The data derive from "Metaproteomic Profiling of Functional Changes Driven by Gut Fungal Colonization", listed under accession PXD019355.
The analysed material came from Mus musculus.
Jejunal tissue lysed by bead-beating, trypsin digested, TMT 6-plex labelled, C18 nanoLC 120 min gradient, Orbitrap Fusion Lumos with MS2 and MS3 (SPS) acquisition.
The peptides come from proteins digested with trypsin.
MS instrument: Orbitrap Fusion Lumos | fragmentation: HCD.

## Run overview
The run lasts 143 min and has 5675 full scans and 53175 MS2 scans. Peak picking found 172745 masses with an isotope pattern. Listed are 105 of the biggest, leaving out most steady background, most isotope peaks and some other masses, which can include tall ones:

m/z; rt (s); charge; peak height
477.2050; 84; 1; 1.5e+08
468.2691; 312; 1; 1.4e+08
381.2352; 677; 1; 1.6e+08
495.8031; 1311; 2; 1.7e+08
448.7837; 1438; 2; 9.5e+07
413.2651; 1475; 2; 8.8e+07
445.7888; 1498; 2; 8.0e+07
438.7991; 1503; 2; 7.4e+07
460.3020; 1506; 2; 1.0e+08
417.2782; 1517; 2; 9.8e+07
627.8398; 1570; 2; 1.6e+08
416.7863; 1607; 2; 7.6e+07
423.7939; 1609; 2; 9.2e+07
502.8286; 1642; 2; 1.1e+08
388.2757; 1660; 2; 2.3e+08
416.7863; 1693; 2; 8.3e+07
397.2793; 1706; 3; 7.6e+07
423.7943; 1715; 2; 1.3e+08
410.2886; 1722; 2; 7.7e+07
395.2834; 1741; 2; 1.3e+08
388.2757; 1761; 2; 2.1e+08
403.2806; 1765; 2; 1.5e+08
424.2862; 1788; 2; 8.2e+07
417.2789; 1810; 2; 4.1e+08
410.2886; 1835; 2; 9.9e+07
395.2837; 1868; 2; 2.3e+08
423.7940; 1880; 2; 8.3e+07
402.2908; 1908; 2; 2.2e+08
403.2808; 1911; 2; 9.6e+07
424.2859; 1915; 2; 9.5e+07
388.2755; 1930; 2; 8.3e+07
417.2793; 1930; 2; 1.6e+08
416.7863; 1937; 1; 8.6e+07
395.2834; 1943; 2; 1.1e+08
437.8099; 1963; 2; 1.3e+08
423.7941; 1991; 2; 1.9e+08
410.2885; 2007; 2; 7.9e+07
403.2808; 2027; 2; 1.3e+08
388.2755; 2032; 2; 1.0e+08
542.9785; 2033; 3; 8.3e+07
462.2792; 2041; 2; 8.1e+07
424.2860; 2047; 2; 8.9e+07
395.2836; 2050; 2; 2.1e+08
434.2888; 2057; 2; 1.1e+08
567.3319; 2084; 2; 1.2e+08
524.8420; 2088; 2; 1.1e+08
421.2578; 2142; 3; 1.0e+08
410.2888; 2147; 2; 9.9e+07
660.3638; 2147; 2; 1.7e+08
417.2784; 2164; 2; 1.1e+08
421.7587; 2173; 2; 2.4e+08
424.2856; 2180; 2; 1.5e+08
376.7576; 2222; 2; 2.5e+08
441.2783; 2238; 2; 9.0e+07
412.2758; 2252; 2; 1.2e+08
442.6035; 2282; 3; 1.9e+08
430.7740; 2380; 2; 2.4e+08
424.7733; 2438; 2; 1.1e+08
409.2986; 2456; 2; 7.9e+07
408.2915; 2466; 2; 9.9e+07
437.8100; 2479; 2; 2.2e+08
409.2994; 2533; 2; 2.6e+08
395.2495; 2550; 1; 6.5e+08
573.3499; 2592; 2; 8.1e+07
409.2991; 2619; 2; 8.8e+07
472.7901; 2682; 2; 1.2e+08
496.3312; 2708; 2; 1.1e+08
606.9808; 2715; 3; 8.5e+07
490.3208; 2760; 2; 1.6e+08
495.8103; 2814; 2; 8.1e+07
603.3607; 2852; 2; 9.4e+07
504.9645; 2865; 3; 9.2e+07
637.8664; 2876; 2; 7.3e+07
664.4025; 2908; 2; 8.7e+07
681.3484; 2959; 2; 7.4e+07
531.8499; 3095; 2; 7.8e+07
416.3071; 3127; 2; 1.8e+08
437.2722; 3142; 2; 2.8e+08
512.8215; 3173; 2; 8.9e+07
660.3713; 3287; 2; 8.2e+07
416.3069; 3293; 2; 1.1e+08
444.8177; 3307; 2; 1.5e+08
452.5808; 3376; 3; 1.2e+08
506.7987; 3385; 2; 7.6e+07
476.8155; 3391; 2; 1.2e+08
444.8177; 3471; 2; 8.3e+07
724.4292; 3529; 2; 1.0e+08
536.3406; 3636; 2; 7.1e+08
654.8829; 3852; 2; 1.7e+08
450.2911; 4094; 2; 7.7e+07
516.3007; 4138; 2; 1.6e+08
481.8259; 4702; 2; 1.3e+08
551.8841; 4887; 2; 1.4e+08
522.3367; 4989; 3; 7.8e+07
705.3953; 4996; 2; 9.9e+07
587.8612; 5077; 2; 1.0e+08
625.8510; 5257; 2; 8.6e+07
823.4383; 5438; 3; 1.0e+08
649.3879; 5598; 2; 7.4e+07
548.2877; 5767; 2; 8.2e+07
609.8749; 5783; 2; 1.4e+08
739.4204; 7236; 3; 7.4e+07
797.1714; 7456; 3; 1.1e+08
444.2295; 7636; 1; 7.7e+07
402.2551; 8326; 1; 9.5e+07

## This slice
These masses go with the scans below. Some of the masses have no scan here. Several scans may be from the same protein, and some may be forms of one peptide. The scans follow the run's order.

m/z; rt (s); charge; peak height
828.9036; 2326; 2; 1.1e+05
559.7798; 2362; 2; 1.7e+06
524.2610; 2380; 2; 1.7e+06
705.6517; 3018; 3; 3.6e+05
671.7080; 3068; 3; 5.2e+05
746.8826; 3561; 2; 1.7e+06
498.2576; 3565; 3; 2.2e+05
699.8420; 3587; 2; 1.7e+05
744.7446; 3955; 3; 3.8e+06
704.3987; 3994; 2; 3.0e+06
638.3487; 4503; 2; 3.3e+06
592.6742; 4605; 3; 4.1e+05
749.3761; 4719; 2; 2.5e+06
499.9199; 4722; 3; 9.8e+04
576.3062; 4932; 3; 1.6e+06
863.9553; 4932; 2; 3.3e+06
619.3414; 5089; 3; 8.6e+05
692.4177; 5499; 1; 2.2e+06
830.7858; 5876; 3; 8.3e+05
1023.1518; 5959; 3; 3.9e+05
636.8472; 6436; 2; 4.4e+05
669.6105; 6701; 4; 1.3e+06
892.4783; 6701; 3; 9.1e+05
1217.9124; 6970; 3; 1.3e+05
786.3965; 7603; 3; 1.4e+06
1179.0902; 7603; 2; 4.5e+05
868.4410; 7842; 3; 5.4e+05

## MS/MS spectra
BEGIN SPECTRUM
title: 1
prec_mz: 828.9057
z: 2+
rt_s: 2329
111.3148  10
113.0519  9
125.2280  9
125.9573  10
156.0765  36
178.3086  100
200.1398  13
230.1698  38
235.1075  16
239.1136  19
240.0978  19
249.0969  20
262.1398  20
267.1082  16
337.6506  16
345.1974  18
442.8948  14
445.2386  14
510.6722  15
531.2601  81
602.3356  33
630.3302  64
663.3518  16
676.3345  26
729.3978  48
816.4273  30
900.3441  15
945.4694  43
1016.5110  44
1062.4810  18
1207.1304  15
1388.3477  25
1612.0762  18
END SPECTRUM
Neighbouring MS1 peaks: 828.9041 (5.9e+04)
Assignments: 156.0765 -> y1; 230.1698 -> intact tag; 267.1082 -> y2-NH3; 345.1974 -> b1; 531.2601 -> b3; 602.3356 -> a4; 630.3302 -> b4; 729.3978 -> b5; 816.4273 -> b6; 945.4694 -> b7; 1016.5110 -> b8
Call: [TMT6plex]-DGEVVSEATQQQH, 0.99

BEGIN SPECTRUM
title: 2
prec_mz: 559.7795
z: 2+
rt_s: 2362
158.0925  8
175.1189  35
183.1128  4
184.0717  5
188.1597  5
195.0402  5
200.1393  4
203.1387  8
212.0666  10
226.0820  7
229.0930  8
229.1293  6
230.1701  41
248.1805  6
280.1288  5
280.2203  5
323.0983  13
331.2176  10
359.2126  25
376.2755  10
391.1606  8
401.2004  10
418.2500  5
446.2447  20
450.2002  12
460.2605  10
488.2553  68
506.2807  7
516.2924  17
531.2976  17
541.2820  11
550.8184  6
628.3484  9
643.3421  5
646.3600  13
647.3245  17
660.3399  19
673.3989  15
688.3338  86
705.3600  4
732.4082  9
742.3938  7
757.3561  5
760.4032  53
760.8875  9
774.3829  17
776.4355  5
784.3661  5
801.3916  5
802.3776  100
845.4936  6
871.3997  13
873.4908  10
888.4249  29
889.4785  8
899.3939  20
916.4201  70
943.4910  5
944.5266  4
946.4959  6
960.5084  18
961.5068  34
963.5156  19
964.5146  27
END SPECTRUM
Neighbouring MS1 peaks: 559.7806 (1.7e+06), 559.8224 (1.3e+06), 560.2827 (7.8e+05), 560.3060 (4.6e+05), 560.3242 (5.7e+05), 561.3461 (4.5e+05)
Assignments: 203.1387 -> y2; 229.0930 -> int(NN); 230.1701 -> intact tag; 331.2176 -> a1; 359.2126 -> b1; 460.2605 -> a2; 488.2553 -> b2; 531.2976 -> a3; 541.2820 -> b3-H2O; 660.3399 -> a4; 688.3338 -> b4; 774.3829 -> a5; 784.3661 -> b5-H2O; 802.3776 -> b5; 888.4249 -> a6; 899.3939 -> b6-NH3; 916.4201 -> b6
Call: [TMT6plex]-EEAENNLA, 0.95

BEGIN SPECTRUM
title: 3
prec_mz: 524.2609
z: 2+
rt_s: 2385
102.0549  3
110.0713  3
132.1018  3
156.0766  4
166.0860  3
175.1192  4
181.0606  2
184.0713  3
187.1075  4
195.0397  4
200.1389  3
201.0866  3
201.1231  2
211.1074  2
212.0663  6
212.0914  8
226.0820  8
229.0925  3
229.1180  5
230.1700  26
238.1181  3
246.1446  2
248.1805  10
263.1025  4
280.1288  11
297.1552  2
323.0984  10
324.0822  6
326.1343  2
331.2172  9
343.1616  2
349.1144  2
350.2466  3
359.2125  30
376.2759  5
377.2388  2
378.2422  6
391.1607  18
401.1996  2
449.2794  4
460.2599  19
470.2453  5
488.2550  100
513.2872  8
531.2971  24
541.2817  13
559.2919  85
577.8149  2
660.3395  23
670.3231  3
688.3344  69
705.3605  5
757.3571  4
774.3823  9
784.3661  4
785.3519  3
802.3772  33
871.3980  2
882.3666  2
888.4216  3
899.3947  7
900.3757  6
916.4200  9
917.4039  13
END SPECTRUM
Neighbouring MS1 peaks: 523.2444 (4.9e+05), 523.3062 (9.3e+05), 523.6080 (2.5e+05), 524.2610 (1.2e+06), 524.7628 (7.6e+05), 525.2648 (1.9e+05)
Compared with scan 2, the neutral mass is about 71.04 Da lighter. Recurring here: that scan's b1, b2, b4, b5 and b6. Shifted by that mass: scan 2's y2 to 132.1018 (y1 here).
Assignments: 102.0549 -> Imm-E; 132.1018 -> y1; 201.0866 -> int(EA); 229.0925 -> int(NN); 229.1180 -> y2-NH3; 230.1700 -> intact tag; 246.1446 -> y2; 331.2172 -> a1; 343.1616 -> y3-NH3; 359.2125 -> b1; 460.2599 -> a2; 470.2453 -> b2-H2O; 488.2550 -> b2; 531.2971 -> a3; 541.2817 -> b3-H2O; 559.2919 -> b3; 660.3395 -> a4; 670.3231 -> b4-H2O; 688.3344 -> b4; 774.3823 -> a5; 784.3661 -> b5-H2O; 785.3519 -> b5-NH3; 802.3772 -> b5; 888.4216 -> a6; 899.3947 -> b6-NH3; 916.4200 -> b6
Call: [TMT6plex]-EEAENNL, 0.99

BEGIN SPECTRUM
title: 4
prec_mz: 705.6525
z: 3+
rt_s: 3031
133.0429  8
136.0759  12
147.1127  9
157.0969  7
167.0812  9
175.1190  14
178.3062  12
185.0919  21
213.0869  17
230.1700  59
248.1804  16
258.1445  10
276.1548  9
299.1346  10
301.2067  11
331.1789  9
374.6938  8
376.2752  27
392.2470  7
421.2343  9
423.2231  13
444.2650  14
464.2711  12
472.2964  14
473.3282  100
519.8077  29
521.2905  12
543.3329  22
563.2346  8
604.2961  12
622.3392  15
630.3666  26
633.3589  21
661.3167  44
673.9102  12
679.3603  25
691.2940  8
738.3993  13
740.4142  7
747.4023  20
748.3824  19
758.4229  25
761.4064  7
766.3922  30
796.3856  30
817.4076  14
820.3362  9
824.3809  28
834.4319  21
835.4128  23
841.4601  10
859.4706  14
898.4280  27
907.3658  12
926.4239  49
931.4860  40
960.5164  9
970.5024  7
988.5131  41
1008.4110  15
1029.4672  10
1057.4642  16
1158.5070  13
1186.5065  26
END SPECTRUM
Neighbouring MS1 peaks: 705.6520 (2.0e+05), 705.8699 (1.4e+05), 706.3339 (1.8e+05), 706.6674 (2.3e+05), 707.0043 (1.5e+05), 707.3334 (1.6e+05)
Assignments: 133.0429 -> Imm-C(cam); 136.0759 -> Imm-Y; 175.1190 -> y1; 230.1700 -> intact tag; 444.2650 -> b2; 563.2346 -> y4; 604.2961 -> b3; 661.3167 -> b4; 691.2940 -> y5; 796.3856 -> a5; 820.3362 -> y6; 824.3809 -> b5; 907.3658 -> y7; 1008.4110 -> y8
Call: [TMT6plex]-VDC[Carbamidomethyl]GYPSVTSEQC[Carbamidomethyl]NNR, 0.90

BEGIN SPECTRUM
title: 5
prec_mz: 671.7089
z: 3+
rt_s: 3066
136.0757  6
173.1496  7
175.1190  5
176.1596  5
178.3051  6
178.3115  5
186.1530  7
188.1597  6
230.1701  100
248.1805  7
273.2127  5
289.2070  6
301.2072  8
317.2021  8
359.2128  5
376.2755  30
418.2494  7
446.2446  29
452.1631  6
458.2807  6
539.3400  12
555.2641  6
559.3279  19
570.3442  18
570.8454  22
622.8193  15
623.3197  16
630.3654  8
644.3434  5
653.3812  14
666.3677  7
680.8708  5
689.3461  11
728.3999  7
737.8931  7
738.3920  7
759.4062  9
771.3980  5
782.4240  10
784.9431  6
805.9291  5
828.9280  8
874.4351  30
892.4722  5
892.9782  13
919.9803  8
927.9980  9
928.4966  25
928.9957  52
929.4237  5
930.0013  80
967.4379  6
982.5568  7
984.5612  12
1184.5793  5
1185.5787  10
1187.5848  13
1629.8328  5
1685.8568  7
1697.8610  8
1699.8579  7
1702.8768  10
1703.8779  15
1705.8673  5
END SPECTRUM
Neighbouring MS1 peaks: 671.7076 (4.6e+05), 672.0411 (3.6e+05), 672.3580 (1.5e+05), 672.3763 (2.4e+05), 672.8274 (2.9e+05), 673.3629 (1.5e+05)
Assignments: 136.0757 -> Imm-Y; 230.1701 -> intact tag; 289.2070 -> a1; 317.2021 -> b1; 376.2755 -> y1; 418.2494 -> a2; 446.2446 -> b2; 539.3400 -> y2; 559.3279 -> b3; 570.3442 -> y5²⁺; 570.8454 -> y5²⁺+i; 630.3654 -> b4; 653.3812 -> y3; 680.8708 -> b8²⁺; 737.8931 -> b9²⁺; 738.3920 -> b9²⁺+i; 759.4062 -> b5; 782.4240 -> y4; 874.4351 -> b6
Call: [TMT6plex]-SELAEDK[TMT6plex]ENYK[TMT6plex], 0.99

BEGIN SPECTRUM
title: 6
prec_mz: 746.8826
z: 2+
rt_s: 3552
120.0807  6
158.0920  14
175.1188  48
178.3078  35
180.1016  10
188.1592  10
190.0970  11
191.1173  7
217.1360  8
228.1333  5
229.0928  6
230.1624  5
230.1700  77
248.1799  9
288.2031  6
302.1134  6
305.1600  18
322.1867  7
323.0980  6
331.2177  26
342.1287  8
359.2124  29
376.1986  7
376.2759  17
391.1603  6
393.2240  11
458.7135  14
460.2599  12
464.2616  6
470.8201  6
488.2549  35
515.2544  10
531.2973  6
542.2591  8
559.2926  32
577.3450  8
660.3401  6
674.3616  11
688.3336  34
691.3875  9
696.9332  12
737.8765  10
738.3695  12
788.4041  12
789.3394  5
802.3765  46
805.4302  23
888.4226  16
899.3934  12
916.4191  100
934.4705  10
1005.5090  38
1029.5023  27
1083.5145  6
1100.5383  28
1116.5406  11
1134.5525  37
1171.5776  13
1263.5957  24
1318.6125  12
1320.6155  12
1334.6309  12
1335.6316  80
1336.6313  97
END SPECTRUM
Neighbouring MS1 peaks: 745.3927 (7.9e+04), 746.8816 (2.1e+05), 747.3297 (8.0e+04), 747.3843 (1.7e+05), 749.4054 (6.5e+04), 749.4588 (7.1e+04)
Against scan 2, the neutral mass is about 374.21 Da heavier. Shared peaks include that scan's b1, b2, b4, b5 and b6. Shifted by that mass: that scan's y2 to 577.3450 (y5 here).
Assignments: 120.0807 -> Imm-F; 158.0920 -> y1-NH3; 175.1188 -> y1; 228.1333 -> int(NL); 229.0928 -> int(NN); 230.1700 -> intact tag; 305.1600 -> y2-NH3; 322.1867 -> y2; 331.2177 -> a1; 359.2124 -> b1; 376.1986 -> y3-NH3; 393.2240 -> y3; 460.2599 -> a2; 464.2616 -> y4; 488.2549 -> b2; 531.2973 -> a3; 559.2926 -> b3; 577.3450 -> y5; 660.3401 -> a4; 674.3616 -> y6-NH3; 688.3336 -> b4; 691.3875 -> y6; 737.8765 -> precursor-H2O²⁺; 738.3695 -> precursor-NH3²⁺; 788.4041 -> y7-NH3; 802.3765 -> b5; 805.4302 -> y7; 888.4226 -> a6; 899.3934 -> b6-NH3; 916.4191 -> b6; 934.4705 -> y8; 1005.5090 -> y9; 1029.5023 -> b7; 1083.5145 -> b8-NH3; 1100.5383 -> b8; 1116.5406 -> y10-H2O; 1134.5525 -> y10; 1171.5776 -> b9
Call: [TMT6plex]-EEAENNLAAFR, 0.99

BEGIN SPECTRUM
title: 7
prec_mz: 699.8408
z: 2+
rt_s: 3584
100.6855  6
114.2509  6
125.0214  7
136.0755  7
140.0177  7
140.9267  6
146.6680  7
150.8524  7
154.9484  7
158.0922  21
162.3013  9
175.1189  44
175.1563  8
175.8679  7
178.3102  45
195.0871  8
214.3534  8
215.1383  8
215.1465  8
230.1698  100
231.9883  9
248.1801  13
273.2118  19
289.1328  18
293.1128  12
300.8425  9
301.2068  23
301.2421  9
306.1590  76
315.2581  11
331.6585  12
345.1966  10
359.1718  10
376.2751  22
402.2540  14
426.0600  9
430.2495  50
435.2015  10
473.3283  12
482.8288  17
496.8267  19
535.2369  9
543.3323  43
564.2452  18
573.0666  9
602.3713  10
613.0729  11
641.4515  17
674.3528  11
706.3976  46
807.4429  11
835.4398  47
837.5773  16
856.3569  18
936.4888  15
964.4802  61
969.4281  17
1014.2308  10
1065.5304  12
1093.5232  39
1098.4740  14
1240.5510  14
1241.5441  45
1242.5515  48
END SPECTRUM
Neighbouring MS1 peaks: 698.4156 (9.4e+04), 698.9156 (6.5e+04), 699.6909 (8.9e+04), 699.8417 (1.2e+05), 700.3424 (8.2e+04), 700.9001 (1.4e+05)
Assignments: 136.0755 -> Imm-Y; 158.0922 -> y1-NH3; 175.1189 -> y1; 230.1698 -> intact tag; 273.2118 -> a1; 289.1328 -> y2-NH3; 293.1128 -> int(YE); 301.2068 -> b1; 306.1590 -> y2; 402.2540 -> a2; 430.2495 -> b2; 435.2015 -> y3; 535.2369 -> int(ELYE); 543.3323 -> b3; 564.2452 -> y4; 706.3976 -> b4; 807.4429 -> a5; 835.4398 -> b5; 856.3569 -> y6; 936.4888 -> a6; 964.4802 -> b6; 969.4281 -> y7; 1065.5304 -> a7; 1093.5232 -> b7; 1098.4740 -> y8
Call: [TMT6plex]-AELYEEEMR, 0.99

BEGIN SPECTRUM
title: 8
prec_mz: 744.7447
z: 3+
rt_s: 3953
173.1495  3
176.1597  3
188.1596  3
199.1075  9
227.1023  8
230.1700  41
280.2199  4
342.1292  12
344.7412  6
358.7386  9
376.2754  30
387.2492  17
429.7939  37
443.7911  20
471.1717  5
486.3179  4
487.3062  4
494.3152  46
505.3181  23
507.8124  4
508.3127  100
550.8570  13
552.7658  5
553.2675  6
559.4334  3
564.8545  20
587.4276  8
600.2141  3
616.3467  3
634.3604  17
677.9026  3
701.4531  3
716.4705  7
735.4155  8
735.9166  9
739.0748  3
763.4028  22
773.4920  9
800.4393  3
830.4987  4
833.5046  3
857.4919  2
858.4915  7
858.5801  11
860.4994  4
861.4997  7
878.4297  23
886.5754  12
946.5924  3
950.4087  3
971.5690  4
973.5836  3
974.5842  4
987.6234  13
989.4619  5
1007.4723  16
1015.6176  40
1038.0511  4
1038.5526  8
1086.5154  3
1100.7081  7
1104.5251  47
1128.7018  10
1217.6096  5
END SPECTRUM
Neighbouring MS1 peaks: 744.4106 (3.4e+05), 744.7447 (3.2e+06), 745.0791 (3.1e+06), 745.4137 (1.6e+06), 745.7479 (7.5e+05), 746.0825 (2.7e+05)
Assignments: 199.1075 -> int(PE-CO); 227.1023 -> int(PE); 230.1700 -> intact tag; 342.1292 -> int(PED); 358.7386 -> b2²⁺; 376.2754 -> y1; 387.2492 -> b3²⁺; 443.7911 -> b4²⁺; 471.1717 -> int(PEDE); 487.3062 -> y2-H2O; 505.3181 -> y2; 508.3127 -> b5²⁺; 552.7658 -> y7²⁺; 553.2675 -> y7²⁺+i; 559.4334 -> a1; 564.8545 -> b6²⁺; 587.4276 -> b1; 600.2141 -> int(PEDEE); 616.3467 -> y3-H2O; 634.3604 -> y3; 677.9026 -> b8²⁺; 716.4705 -> b2; 735.4155 -> b9²⁺; 735.9166 -> b9²⁺+i; 739.0748 -> precursor-NH3³⁺; 763.4028 -> y4; 773.4920 -> b3; 858.5801 -> a4; 878.4297 -> y5; 886.5754 -> b4; 987.6234 -> a5; 989.4619 -> y6-H2O; 1007.4723 -> y6; 1015.6176 -> b5; 1086.5154 -> y7-H2O; 1100.7081 -> a6; 1104.5251 -> y7; 1128.7018 -> b6; 1217.6096 -> y8
Call: [TMT6plex]-K[TMT6plex]EGLELPEDEEEK[TMT6plex], 0.99

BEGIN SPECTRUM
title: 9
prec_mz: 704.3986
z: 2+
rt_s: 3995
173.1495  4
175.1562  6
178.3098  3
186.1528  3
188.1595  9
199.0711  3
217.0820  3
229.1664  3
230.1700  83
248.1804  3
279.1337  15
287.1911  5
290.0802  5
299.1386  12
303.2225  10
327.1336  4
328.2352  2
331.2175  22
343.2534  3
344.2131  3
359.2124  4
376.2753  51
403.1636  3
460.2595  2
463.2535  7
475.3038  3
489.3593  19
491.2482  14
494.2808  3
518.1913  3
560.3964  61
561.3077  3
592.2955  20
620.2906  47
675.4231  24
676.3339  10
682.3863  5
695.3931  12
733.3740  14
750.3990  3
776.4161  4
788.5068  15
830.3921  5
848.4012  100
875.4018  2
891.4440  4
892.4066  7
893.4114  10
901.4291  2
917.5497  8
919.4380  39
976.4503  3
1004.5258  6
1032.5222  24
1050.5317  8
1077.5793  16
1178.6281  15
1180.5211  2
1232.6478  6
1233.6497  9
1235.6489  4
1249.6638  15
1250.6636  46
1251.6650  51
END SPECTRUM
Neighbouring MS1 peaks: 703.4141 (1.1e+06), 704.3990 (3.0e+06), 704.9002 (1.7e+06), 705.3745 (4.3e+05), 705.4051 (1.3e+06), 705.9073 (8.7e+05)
Assignments: 230.1700 -> intact tag; 290.0802 -> int(C[Carbamidomethyl]E); 303.2225 -> a1; 331.2175 -> b1; 376.2753 -> y1; 403.1636 -> int(C[Carbamidomethyl]EI); 463.2535 -> a2; 489.3593 -> y2; 491.2482 -> b2; 518.1913 -> int(C[Carbamidomethyl]EID); 560.3964 -> y3; 592.2955 -> a3; 620.2906 -> b3; 675.4231 -> y4; 695.3931 -> precursor-H2O²⁺; 733.3740 -> b4; 788.5068 -> y5; 830.3921 -> b5-H2O; 848.4012 -> b5; 891.4440 -> a6; 901.4291 -> b6-H2O; 917.5497 -> y6; 919.4380 -> b6; 1004.5258 -> a7; 1032.5222 -> b7; 1077.5793 -> y7
Call: [TMT6plex]-TC[Carbamidomethyl]EIDALK[TMT6plex], 0.99

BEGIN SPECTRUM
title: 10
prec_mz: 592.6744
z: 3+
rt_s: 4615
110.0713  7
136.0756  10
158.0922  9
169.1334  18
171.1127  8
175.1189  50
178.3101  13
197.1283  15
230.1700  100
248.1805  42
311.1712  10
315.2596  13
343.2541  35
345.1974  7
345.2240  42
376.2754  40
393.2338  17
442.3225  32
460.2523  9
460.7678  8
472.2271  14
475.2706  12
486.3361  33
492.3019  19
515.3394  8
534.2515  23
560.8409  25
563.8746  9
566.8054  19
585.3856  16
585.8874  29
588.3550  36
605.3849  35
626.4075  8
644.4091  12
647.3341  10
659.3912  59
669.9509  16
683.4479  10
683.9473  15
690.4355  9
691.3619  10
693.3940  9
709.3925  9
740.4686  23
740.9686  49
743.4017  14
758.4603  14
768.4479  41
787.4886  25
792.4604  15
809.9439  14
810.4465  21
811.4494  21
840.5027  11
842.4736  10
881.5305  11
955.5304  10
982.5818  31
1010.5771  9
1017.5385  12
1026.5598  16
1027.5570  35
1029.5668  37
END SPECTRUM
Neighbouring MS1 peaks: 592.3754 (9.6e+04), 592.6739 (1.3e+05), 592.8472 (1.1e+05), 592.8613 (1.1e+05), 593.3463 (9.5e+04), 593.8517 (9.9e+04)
Assignments: 158.0922 -> y1-NH3; 175.1189 -> y1; 230.1700 -> intact tag; 345.1974 -> b1; 460.7678 -> b4²⁺; 566.8054 -> b6²⁺; 644.4091 -> y6; 709.3925 -> b9²⁺
Call: [TMT6plex]-DMSK[TMT6plex]PDLTAALR, 0.65

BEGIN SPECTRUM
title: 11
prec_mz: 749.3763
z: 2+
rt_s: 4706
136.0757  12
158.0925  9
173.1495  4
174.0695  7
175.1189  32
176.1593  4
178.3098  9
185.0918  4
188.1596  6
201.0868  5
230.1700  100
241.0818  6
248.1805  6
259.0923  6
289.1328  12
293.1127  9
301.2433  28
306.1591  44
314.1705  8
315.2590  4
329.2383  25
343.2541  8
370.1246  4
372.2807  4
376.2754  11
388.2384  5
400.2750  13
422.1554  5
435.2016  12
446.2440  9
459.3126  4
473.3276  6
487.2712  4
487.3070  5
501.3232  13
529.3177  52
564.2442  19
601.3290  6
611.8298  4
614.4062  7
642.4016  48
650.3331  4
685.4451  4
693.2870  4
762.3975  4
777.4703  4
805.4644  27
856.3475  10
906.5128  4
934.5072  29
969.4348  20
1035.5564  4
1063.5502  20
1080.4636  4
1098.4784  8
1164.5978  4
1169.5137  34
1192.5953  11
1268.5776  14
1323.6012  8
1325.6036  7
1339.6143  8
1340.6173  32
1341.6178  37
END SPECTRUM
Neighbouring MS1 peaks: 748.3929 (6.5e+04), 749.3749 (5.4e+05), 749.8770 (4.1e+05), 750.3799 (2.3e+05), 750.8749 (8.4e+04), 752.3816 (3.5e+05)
Compared with scan 7, the neutral mass is about 99.07 Da heavier. Recurring here: scan 7's y1, y2, y3, y4, y6, y7 and y8. Moved by the same mass: scan 7's b1 to 400.2750 (b2 here), b2 to 529.3177 (b3 here), b3 to 642.4016 (b4 here), b4 to 805.4644 (b5 here), b5 to 934.5072 (b6 here).
Assignments: 136.0757 -> Imm-Y; 158.0925 -> y1-NH3; 175.1189 -> y1; 201.0868 -> int(AE); 230.1700 -> intact tag; 241.0818 -> int(EE-H2O); 259.0923 -> int(EE); 289.1328 -> y2-NH3; 293.1127 -> int(YE); 301.2433 -> a1; 306.1591 -> y2; 314.1705 -> int(AEL); 329.2383 -> b1; 372.2807 -> a2; 400.2750 -> b2; 422.1554 -> int(YEE); 435.2016 -> y3; 501.3232 -> a3; 529.3177 -> b3; 564.2442 -> y4; 614.4062 -> a4; 642.4016 -> b4; 693.2870 -> y5; 777.4703 -> a5; 805.4644 -> b5; 856.3475 -> y6; 906.5128 -> a6; 934.5072 -> b6; 969.4348 -> y7; 1035.5564 -> a7; 1063.5502 -> b7; 1080.4636 -> y8-H2O; 1098.4784 -> y8; 1164.5978 -> a8; 1169.5137 -> y9; 1192.5953 -> b8
Call: [TMT6plex]-VAELYEEEMR, 0.99

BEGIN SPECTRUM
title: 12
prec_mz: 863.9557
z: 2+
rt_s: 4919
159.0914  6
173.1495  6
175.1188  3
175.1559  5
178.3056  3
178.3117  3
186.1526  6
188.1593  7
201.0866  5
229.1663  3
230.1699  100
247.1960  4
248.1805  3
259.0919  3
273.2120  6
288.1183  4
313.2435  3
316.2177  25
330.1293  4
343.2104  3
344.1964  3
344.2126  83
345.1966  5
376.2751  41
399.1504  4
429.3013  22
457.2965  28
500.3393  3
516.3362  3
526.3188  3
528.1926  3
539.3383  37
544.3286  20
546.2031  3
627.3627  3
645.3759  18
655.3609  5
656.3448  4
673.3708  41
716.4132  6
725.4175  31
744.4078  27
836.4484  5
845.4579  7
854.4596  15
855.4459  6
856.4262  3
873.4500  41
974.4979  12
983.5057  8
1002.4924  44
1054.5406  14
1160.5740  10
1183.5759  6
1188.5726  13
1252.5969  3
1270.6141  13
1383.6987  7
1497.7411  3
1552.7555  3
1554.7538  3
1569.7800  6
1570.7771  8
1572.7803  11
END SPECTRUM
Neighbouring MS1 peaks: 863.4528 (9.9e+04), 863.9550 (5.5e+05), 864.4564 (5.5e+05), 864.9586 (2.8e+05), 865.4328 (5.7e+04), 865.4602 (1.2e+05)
Assignments: 159.0914 -> Imm-W; 201.0866 -> int(EA); 230.1699 -> intact tag; 259.0919 -> int(EE); 288.1183 -> int(SEA); 316.2177 -> a1; 330.1293 -> int(EAE); 344.2126 -> b1; 376.2751 -> y1; 429.3013 -> a2; 457.2965 -> b2; 516.3362 -> a3; 526.3188 -> b3-H2O; 539.3383 -> y2; 544.3286 -> b3; 645.3759 -> a4; 655.3609 -> b4-H2O; 656.3448 -> b4-NH3; 673.3708 -> b4; 716.4132 -> a5; 725.4175 -> y3; 744.4078 -> b5; 836.4484 -> y4-H2O; 845.4579 -> a6; 854.4596 -> y4; 855.4459 -> precursor-NH3²⁺; 856.4262 -> b6-NH3; 873.4500 -> b6; 974.4979 -> a7; 983.5057 -> y5; 1002.4924 -> b7; 1054.5406 -> y6; 1160.5740 -> a8; 1183.5759 -> y7; 1188.5726 -> b8; 1252.5969 -> y8-H2O; 1270.6141 -> y8; 1383.6987 -> y9
Call: [TMT6plex]-NISEAEEWYK[TMT6plex], 0.99

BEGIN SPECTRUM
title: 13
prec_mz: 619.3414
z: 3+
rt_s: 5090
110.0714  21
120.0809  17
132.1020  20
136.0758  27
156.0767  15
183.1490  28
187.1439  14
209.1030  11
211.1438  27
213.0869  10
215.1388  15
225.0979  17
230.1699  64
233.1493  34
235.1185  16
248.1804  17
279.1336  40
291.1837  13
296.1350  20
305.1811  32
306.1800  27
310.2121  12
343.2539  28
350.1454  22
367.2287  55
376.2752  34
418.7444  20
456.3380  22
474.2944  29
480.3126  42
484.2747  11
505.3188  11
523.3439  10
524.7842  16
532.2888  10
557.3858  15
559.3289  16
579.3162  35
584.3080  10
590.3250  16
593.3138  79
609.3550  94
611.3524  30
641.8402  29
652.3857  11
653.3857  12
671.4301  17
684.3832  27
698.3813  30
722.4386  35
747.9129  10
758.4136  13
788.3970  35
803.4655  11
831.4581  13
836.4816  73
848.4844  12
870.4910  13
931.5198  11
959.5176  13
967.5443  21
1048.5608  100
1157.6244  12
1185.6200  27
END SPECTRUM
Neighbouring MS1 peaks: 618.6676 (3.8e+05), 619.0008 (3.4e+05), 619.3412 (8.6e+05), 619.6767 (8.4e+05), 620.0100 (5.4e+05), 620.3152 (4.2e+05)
Assignments: 110.0714 -> Imm-H; 132.1020 -> y1; 183.1490 -> int(PI-CO); 211.1438 -> int(PI); 213.0869 -> int(PD); 215.1388 -> y2-H2O; 230.1699 -> intact tag; 233.1493 -> y2; 235.1185 -> int(HP); 305.1811 -> b3²⁺; 310.2121 -> int(PIV); 350.1454 -> int(PDH); 367.2287 -> b1; 418.7444 -> b5²⁺; 480.3126 -> b2; 524.7842 -> b7²⁺; 584.3080 -> b8-H2O²⁺; 593.3138 -> b8²⁺; 609.3550 -> b3; 641.8402 -> b9²⁺; 653.3857 -> y6-H2O; 698.3813 -> b10²⁺; 722.4386 -> b4; 747.9129 -> b11²⁺; 836.4816 -> b5; 1048.5608 -> b7; 1157.6244 -> a8; 1185.6200 -> b8
Call: [TMT6plex]-HLEINPDHPIVETL, 0.99

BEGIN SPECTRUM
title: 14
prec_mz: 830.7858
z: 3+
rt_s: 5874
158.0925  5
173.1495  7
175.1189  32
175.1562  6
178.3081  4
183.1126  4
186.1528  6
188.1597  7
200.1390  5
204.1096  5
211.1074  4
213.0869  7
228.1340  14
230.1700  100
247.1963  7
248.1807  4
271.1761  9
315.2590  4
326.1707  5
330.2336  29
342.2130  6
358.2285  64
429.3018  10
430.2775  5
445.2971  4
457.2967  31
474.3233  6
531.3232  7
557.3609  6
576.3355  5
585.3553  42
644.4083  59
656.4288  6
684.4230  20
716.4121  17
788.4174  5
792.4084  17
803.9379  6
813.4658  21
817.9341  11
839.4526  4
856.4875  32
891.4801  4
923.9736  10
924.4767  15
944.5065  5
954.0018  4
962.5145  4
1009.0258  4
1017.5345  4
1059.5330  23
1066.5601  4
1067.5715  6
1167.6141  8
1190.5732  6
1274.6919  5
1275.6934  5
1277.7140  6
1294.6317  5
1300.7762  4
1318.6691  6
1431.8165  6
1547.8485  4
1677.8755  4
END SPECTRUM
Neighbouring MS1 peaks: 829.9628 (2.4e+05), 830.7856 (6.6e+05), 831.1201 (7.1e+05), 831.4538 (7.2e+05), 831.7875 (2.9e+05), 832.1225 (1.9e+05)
Assignments: 158.0925 -> y1-NH3; 175.1189 -> y1; 200.1390 -> int(VQ-CO); 213.0869 -> int(PD); 228.1340 -> int(VQ); 230.1700 -> intact tag; 271.1761 -> y2-NH3; 326.1707 -> int(PDL); 330.2336 -> a1; 342.2130 -> y3-NH3; 358.2285 -> b1; 429.3018 -> a2; 430.2775 -> y4; 445.2971 -> int(SK[TMT6plex]); 457.2967 -> b2; 531.3232 -> y5; 557.3609 -> a3; 576.3355 -> int(MSK[TMT6plex]); 585.3553 -> b3; 644.4083 -> y6; 656.4288 -> a4; 684.4230 -> b4; 716.4121 -> y11²⁺; 813.4658 -> b5; 817.9341 -> b10²⁺; 839.4526 -> y13²⁺; 856.4875 -> y8; 923.9736 -> b12²⁺; 924.4767 -> b12²⁺+i; 944.5065 -> b6; 1009.0258 -> y16-NH3²⁺; 1017.5345 -> y16²⁺; 1059.5330 -> b7; 1066.5601 -> b15²⁺; 1190.5732 -> b8; 1300.7762 -> y10; 1431.8165 -> y11; 1677.8755 -> y13
Call: [TMT6plex]-QVQVEMDMSK[TMT6plex]PDLTAALR, 0.99

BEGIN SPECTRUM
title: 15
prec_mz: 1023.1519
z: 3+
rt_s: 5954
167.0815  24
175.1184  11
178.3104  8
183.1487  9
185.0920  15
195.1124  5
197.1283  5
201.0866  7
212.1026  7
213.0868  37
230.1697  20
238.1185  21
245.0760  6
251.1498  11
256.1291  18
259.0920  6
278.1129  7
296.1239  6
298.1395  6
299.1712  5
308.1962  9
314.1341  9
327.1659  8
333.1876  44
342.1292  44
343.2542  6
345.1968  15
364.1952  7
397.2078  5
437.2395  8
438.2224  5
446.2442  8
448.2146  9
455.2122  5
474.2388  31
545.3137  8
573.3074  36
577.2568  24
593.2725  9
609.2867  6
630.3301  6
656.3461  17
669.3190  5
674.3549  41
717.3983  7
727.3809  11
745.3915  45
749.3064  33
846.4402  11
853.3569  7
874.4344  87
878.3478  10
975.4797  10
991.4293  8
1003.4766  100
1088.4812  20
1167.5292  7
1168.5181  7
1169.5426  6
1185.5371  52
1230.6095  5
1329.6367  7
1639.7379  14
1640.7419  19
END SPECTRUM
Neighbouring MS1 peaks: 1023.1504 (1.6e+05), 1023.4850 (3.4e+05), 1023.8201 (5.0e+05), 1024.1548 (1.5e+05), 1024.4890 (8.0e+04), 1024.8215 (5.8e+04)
Assignments: 167.0815 -> int(PS-H2O); 175.1184 -> y1; 185.0920 -> int(PS); 195.1124 -> int(PP); 197.1283 -> int(VP); 201.0866 -> int(AE); 213.0868 -> int(PD); 230.1697 -> intact tag; 238.1185 -> int(PSA-H2O); 245.0760 -> int(DE); 256.1291 -> int(PSA); 259.0920 -> int(EE); 296.1239 -> int(EPS-H2O); 308.1962 -> int(IPP); 314.1341 -> int(EPS); 327.1659 -> int(PSAA); 333.1876 -> y3; 342.1292 -> int(PDE); 345.1968 -> b1; 397.2078 -> int(PLEG); 437.2395 -> int(EIPP); 446.2442 -> a2; 448.2146 -> y4; 455.2122 -> int(PDEI); 474.2388 -> b2; 545.3137 -> a3; 573.3074 -> b3; 577.2568 -> y5; 593.2725 -> y11²⁺; 609.2867 -> int(PPLEGD); 656.3461 -> b4-H2O; 674.3549 -> b4; 717.3983 -> a5; 727.3809 -> b5-H2O; 745.3915 -> b5; 749.3064 -> y7; 846.4402 -> a6; 874.4344 -> b6; 878.3478 -> y8; 975.4797 -> a7; 991.4293 -> y9; 1003.4766 -> b7; 1088.4812 -> y10; 1167.5292 -> y11-H2O; 1168.5181 -> y11-NH3; 1169.5426 -> b9-H2O; 1185.5371 -> y11; 1329.6367 -> b11; 1639.7379 -> y15; 1640.7419 -> y15+i
Call: [TMT6plex]-DEVTAEEPSAAVPDEIPPLEGDEDASR, 0.99

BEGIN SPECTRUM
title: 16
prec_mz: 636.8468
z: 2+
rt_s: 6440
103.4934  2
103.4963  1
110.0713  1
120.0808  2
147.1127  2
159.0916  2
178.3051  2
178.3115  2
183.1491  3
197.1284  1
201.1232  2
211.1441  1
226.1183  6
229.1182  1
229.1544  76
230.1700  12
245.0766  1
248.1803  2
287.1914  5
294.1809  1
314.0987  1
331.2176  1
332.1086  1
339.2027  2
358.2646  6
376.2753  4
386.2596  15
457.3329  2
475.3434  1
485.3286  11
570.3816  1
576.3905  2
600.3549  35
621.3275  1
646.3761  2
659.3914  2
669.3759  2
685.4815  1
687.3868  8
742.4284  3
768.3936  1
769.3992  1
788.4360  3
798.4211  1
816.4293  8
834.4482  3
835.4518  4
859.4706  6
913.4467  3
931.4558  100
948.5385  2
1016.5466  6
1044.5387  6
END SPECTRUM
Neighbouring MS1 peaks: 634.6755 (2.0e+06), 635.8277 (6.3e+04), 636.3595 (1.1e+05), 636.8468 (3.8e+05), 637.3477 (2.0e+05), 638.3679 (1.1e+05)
Assignments: 201.1232 -> int(DL-CO); 211.1441 -> y2-H2O; 229.1182 -> int(DL); 229.1544 -> y2; 230.1700 -> intact tag; 245.0766 -> int(ED); 287.1914 -> b1; 314.0987 -> int(DSE-H2O); 332.1086 -> int(DSE); 358.2646 -> a2; 386.2596 -> b2; 457.3329 -> a3; 485.3286 -> b3; 600.3549 -> b4; 659.3914 -> a5; 669.3759 -> b5-H2O; 687.3868 -> b5; 788.4360 -> a6; 798.4211 -> b6-H2O; 816.4293 -> b6; 913.4467 -> b7-H2O; 931.4558 -> b7; 1016.5466 -> a8; 1044.5387 -> b8
Call: [TMT6plex]-GVVDSEDLPL, 0.75; else [TMT6plex]-GVVDSEDIPL, 0.20
The I/L forms fit the peaks equally well.

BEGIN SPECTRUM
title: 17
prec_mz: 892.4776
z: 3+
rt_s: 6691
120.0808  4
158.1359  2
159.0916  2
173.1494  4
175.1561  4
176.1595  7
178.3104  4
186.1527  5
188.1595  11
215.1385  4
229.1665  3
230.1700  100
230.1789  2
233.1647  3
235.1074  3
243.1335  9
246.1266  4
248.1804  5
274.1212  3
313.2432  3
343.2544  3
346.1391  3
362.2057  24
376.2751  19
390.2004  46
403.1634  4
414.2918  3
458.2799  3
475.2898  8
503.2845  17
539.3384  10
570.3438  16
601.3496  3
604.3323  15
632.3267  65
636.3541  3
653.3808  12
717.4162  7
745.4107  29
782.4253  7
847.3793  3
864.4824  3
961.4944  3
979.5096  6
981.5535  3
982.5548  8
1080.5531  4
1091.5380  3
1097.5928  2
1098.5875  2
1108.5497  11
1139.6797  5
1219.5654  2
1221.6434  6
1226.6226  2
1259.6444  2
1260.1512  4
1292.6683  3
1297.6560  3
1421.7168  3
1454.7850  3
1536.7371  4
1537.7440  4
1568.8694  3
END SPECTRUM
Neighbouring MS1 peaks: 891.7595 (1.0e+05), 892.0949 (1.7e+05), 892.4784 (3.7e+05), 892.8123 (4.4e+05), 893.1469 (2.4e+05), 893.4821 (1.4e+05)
Compared with scan 5, this peptide measures about 662.31 Da heavier. Recurring here: that scan's y1, y2, y3, y4 and y5²⁺. Moved by the same mass: that scan's b1 to 979.5096 (b6 here), b2 to 1108.5497 (b7 here), b3 to 1221.6434 (b8 here), b4 to 1292.6683 (b9 here), b5 to 1421.7168 (b10 here).
Assignments: 120.0808 -> Imm-F; 215.1385 -> int(LE-CO); 230.1700 -> intact tag; 235.1074 -> int(FS); 243.1335 -> int(LE); 362.2057 -> a1; 376.2751 -> y1; 390.2004 -> b1; 475.2898 -> a2; 503.2845 -> b2; 539.3384 -> y2; 570.3438 -> y5²⁺; 601.3496 -> int(K[TMT6plex]EN); 604.3323 -> a3; 632.3267 -> b3; 636.3541 -> y3-NH3; 653.3808 -> y3; 717.4162 -> a4; 745.4107 -> b4; 782.4253 -> y4; 961.4944 -> b6-H2O; 979.5096 -> b6; 1080.5531 -> a7; 1108.5497 -> b7; 1139.6797 -> y5; 1221.6434 -> b8; 1292.6683 -> b9; 1421.7168 -> b10; 1454.7850 -> y8; 1536.7371 -> b11; 1537.7440 -> b11+i
Call: [TMT6plex]-C[Carbamidomethyl]LELFSELAEDK[TMT6plex]ENYK[TMT6plex], 0.99

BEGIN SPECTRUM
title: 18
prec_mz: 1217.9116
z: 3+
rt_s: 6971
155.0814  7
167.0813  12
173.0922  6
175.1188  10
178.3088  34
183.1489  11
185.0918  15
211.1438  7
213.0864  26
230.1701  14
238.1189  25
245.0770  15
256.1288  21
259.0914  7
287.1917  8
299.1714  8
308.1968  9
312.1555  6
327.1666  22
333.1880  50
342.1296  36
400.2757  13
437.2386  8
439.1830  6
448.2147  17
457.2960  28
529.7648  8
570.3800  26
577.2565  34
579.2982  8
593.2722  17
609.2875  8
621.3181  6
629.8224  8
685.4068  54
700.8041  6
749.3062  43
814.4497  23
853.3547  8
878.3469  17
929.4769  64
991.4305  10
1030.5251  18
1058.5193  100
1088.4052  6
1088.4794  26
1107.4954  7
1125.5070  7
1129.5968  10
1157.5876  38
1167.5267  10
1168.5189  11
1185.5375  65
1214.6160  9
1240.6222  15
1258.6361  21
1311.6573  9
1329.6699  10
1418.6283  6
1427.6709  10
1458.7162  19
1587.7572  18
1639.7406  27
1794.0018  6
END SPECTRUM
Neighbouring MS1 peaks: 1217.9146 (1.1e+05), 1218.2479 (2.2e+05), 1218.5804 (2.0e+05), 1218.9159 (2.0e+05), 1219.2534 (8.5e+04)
Relative to scan 15, this peptide measures about 584.28 Da heavier. Shared peaks include that scan's y5, y7, y8, y9, y10, y11, y11²⁺ and y15. Moved by the same mass: that scan's b1 to 929.4769 (b7 here), b2 to 1058.5193 (b8 here), b3 to 1157.5876 (b9 here), b4 to 1258.6361 (b10 here), b5 to 1329.6699 (b11 here).
Assignments: 155.0814 -> int(TA-H2O); 167.0813 -> int(PS-H2O); 173.0922 -> int(TA); 175.1188 -> y1; 183.1489 -> int(IP-CO); 185.0918 -> int(PS); 211.1438 -> int(IP); 213.0864 -> int(PD); 230.1701 -> intact tag; 238.1189 -> int(PSA-H2O); 245.0770 -> int(DE); 256.1288 -> int(PSA); 259.0914 -> int(EE); 287.1917 -> b1; 308.1968 -> int(IPP); 312.1555 -> int(VPD); 327.1666 -> int(PSAA); 333.1880 -> y3; 342.1296 -> int(PDE); 400.2757 -> b2; 437.2386 -> int(EIPP); 448.2147 -> y4; 457.2960 -> b3; 570.3800 -> b4; 577.2565 -> y5; 593.2722 -> y11²⁺; 609.2875 -> int(PPLEGD); 685.4068 -> b5; 749.3062 -> y7; 814.4497 -> b6; 878.3469 -> y8; 929.4769 -> b7; 991.4305 -> y9; 1030.5251 -> a8; 1058.5193 -> b8; 1088.4794 -> y10; 1129.5968 -> a9; 1157.5876 -> b9; 1167.5267 -> y11-H2O; 1168.5189 -> y11-NH3; 1185.5375 -> y11; 1240.6222 -> b10-H2O; 1258.6361 -> b10; 1311.6573 -> b11-H2O; 1329.6699 -> b11; 1427.6709 -> y13; 1458.7162 -> b12; 1587.7572 -> b13; 1639.7406 -> y15
Call: [TMT6plex]-GLGIDEDEVTAEEPSAAVPDEIPPLEGDEDASR, 0.99

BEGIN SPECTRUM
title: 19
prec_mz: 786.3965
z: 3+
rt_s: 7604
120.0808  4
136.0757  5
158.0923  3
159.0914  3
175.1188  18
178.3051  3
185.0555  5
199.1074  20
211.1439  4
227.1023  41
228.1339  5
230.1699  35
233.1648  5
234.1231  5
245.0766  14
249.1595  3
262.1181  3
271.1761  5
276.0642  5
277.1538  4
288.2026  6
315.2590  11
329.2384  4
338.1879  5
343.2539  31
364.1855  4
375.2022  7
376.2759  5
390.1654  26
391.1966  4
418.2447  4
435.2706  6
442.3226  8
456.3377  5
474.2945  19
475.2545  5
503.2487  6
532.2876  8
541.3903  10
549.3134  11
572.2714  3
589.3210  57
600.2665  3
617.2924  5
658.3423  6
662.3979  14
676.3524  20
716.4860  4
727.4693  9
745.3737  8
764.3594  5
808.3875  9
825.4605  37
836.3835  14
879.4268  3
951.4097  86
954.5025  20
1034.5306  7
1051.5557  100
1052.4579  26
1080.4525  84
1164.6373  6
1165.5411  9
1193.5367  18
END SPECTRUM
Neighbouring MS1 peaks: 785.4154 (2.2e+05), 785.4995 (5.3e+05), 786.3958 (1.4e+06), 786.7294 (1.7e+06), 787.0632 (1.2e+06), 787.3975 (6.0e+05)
Assignments: 120.0808 -> Imm-F; 136.0757 -> Imm-Y; 158.0923 -> y1-NH3; 175.1188 -> y1; 199.1074 -> int(PE-CO); 211.1439 -> int(IP); 227.1023 -> int(PE); 228.1339 -> int(LN); 230.1699 -> intact tag; 234.1231 -> int(NF-CO); 245.0766 -> int(DE); 249.1595 -> int(YL-CO); 262.1181 -> int(NF); 271.1761 -> y2-NH3; 276.0642 -> int(C[Carbamidomethyl]D); 277.1538 -> int(YL); 288.2026 -> y2; 315.2590 -> a1; 343.2539 -> b1; 375.2022 -> int(LNF); 390.1654 -> int(PEY); 391.1966 -> int(YLN); 418.2447 -> y3-NH3; 435.2706 -> y3; 474.2945 -> b2; 503.2487 -> int(IPEY); 532.2876 -> y4-NH3; 549.3134 -> y4; 589.3210 -> b3; 617.2924 -> int(PEYLN); 658.3423 -> b4-H2O; 662.3979 -> y5; 676.3524 -> b4; 764.3594 -> int(PEYLNF); 808.3875 -> a5; 825.4605 -> y6; 836.3835 -> b5; 951.4097 -> b6; 954.5025 -> y7; 1034.5306 -> y8-NH3; 1051.5557 -> y8; 1052.4579 -> a7; 1080.4525 -> b7; 1164.6373 -> y9; 1165.5411 -> a8; 1193.5367 -> b8
Call: [TMT6plex]-IMDSC[Carbamidomethyl]DELIPEYLNFIR, 0.99

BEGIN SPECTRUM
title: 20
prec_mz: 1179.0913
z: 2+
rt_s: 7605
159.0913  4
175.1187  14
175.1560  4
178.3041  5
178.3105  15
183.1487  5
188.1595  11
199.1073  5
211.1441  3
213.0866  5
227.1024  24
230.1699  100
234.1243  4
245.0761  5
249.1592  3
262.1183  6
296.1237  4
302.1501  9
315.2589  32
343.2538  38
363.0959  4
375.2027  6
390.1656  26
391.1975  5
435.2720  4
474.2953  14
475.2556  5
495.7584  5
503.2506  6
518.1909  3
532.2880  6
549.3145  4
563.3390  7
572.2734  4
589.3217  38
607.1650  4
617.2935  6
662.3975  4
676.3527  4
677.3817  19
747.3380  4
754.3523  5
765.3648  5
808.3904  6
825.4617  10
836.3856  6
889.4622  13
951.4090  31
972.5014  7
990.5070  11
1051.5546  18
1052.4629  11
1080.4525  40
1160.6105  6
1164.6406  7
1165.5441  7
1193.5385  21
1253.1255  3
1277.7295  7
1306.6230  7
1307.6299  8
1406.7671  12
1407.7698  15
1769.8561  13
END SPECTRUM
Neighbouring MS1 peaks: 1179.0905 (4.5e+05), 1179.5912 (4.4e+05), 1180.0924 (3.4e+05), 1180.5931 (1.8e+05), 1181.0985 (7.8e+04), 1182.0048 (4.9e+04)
The same neutral mass as scan 19, in a different charge state and at about the same time. Recurring here: scan 19's b8, y1, y3, y4, y5, y6, y8 and y9.
Assignments: 175.1187 -> y1; 183.1487 -> int(IP-CO); 199.1073 -> int(PE-CO); 211.1441 -> int(IP); 227.1024 -> int(PE); 230.1699 -> intact tag; 234.1243 -> int(NF-CO); 245.0761 -> int(DE); 262.1183 -> int(NF); 315.2589 -> a1; 343.2538 -> b1; 363.0959 -> int(DSC[Carbamidomethyl]); 375.2027 -> int(LNF); 390.1656 -> int(PEY); 391.1975 -> int(YLN); 435.2720 -> y3; 474.2953 -> b2; 503.2506 -> int(IPEY); 518.1909 -> int(C[Carbamidomethyl]DEL); 532.2880 -> y4-NH3; 549.3145 -> y4; 589.3217 -> b3; 617.2935 -> int(PEYLN); 662.3975 -> y5; 676.3527 -> b4; 808.3904 -> a5; 825.4617 -> y6; 836.3856 -> b5; 951.4090 -> b6; 1051.5546 -> y8; 1052.4629 -> a7; 1080.4525 -> b7; 1164.6406 -> y9; 1165.5441 -> a8; 1193.5385 -> b8; 1277.7295 -> y10; 1306.6230 -> b9; 1307.6299 -> b9+i; 1406.7671 -> y11; 1407.7698 -> y11+i
Call: [TMT6plex]-IMDSC[Carbamidomethyl]DELIPEYLNFIR, 0.99

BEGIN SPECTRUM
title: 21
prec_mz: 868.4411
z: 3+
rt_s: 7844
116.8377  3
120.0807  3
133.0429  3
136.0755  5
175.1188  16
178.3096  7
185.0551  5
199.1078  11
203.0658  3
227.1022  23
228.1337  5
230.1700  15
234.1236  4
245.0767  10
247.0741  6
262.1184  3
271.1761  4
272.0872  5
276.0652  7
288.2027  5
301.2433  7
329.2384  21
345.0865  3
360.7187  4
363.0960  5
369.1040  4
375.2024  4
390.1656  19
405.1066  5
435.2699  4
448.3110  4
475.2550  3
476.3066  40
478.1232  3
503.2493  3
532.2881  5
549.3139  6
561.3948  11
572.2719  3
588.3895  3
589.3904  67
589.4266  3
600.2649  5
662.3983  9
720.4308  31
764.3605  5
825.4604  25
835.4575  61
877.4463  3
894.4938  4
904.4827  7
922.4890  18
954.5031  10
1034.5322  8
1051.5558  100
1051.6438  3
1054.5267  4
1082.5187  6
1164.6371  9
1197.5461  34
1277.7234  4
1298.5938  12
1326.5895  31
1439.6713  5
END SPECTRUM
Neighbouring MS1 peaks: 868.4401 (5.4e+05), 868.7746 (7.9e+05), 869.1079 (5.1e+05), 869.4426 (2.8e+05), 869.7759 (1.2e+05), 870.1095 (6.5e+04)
Relative to scan 20, the neutral mass is about 246.13 Da heavier. Recurring here: scan 20's y1, y3, y4, y5, y6, y8, y9 and y10. Moved by the same mass: scan 20's b1 to 589.3904 (b3 here), b2 to 720.4308 (b4 here), b3 to 835.4575 (b5 here), b4 to 922.4890 (b6 here), b5 to 1082.5187 (b7 here).
Assignments: 120.0807 -> Imm-F; 133.0429 -> Imm-C(cam); 136.0755 -> Imm-Y; 175.1188 -> y1; 185.0551 -> int(DS-H2O); 199.1078 -> int(PE-CO); 203.0658 -> int(DS); 227.1022 -> int(PE); 228.1337 -> int(LN); 230.1700 -> intact tag; 234.1236 -> int(NF-CO); 245.0767 -> int(DE); 247.0741 -> int(MD); 262.1184 -> int(NF); 271.1761 -> y2-NH3; 276.0652 -> int(C[Carbamidomethyl]D); 288.2027 -> y2; 301.2433 -> a1; 329.2384 -> b1; 345.0865 -> int(DSC[Carbamidomethyl]-H2O); 363.0960 -> int(DSC[Carbamidomethyl]); 375.2024 -> int(LNF); 390.1656 -> int(PEY); 405.1066 -> int(C[Carbamidomethyl]DE); 435.2699 -> y3; 448.3110 -> a2; 476.3066 -> b2; 478.1232 -> int(DSC[Carbamidomethyl]D); 503.2493 -> int(IPEY); 532.2881 -> y4-NH3; 549.3139 -> y4; 561.3948 -> a3; 589.3904 -> b3; 662.3983 -> y5; 720.4308 -> b4; 764.3605 -> int(PEYLNF); 825.4604 -> y6; 835.4575 -> b5; 894.4938 -> a6; 904.4827 -> b6-H2O; 922.4890 -> b6; 954.5031 -> y7; 1034.5322 -> y8-NH3; 1051.5558 -> y8; 1054.5267 -> a7; 1082.5187 -> b7; 1164.6371 -> y9; 1197.5461 -> b8; 1277.7234 -> y10; 1298.5938 -> a9; 1326.5895 -> b9; 1439.6713 -> b10
Call: [TMT6plex]-VFIMDSC[Carbamidomethyl]DELIPEYLNFIR, 0.99

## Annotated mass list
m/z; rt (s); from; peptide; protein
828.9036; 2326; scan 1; [TMT6plex]-DGEVVSEATQQQH; Des
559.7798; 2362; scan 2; [TMT6plex]-EEAENNLA; Des
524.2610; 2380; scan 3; [TMT6plex]-EEAENNL; Des
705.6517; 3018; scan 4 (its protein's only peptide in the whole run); [TMT6plex]-VDC[Carbamidomethyl]GYPSVTSEQC[Carbamidomethyl]NNR; Tff3 (rests on one peptide)
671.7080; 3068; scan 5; [TMT6plex]-SELAEDK[TMT6plex]ENYK[TMT6plex]; Hsp90ab1
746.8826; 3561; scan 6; [TMT6plex]-EEAENNLAAFR; Des
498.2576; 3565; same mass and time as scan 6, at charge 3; [TMT6plex]-EEAENNLAAFR; Des
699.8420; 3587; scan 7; [TMT6plex]-AELYEEEMR; Des
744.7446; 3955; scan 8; [TMT6plex]-K[TMT6plex]EGLELPEDEEEK[TMT6plex]; Hsp90ab1 (or a close relative)
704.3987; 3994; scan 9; [TMT6plex]-TC[Carbamidomethyl]EIDALK[TMT6plex]; Des
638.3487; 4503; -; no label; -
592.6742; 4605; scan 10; [TMT6plex]-DMSK[TMT6plex]PDLTAALR (uncertain); Des, if the peptide is right
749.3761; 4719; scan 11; [TMT6plex]-VAELYEEEMR; Des
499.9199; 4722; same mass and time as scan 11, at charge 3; [TMT6plex]-VAELYEEEMR; Des
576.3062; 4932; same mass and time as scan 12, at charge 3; [TMT6plex]-NISEAEEWYK[TMT6plex]; Des
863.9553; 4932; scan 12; [TMT6plex]-NISEAEEWYK[TMT6plex]; Des
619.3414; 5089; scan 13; [TMT6plex]-HLEINPDHPIVETL; Hsp90ab1
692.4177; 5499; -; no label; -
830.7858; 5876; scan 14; [TMT6plex]-QVQVEMDMSK[TMT6plex]PDLTAALR; Des
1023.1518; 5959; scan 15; [TMT6plex]-DEVTAEEPSAAVPDEIPPLEGDEDASR; Hsp90ab1
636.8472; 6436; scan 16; [TMT6plex]-GVVDSEDLPL (I or L uncertain); Hsp90ab1 (or a close relative)
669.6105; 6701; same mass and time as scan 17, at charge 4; [TMT6plex]-C[Carbamidomethyl]LELFSELAEDK[TMT6plex]ENYK[TMT6plex]; Hsp90ab1
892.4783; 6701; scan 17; [TMT6plex]-C[Carbamidomethyl]LELFSELAEDK[TMT6plex]ENYK[TMT6plex]; Hsp90ab1
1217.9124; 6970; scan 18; [TMT6plex]-GLGIDEDEVTAEEPSAAVPDEIPPLEGDEDASR; Hsp90ab1
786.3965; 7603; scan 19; [TMT6plex]-IMDSC[Carbamidomethyl]DELIPEYLNFIR; Hsp90ab1
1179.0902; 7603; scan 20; [TMT6plex]-IMDSC[Carbamidomethyl]DELIPEYLNFIR; Hsp90ab1
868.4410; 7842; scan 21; [TMT6plex]-VFIMDSC[Carbamidomethyl]DELIPEYLNFIR; Hsp90ab1

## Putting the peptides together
- Scans 1, 2, 3, 6, 7, 9, 11, 12 and 14: 9 peptides of Desmin (Des, P31001). These scans cover residues 150-159, 201-211, 257-274, 287-296, 331-338 and 454-466 of its 469 residues. Scan 10 may belong here too.
- Scans 5, 8, 13, 15, 16, 17, 18, 19, 20 and 21: 9 peptides of Heat shock protein HSP 90-beta (Hsp90ab1, P11499). These scans cover residues 360-388, 412-427, 538-550, 625-638 and 687-719 of its 724 residues. 2 of the peptides could also come from a close relative.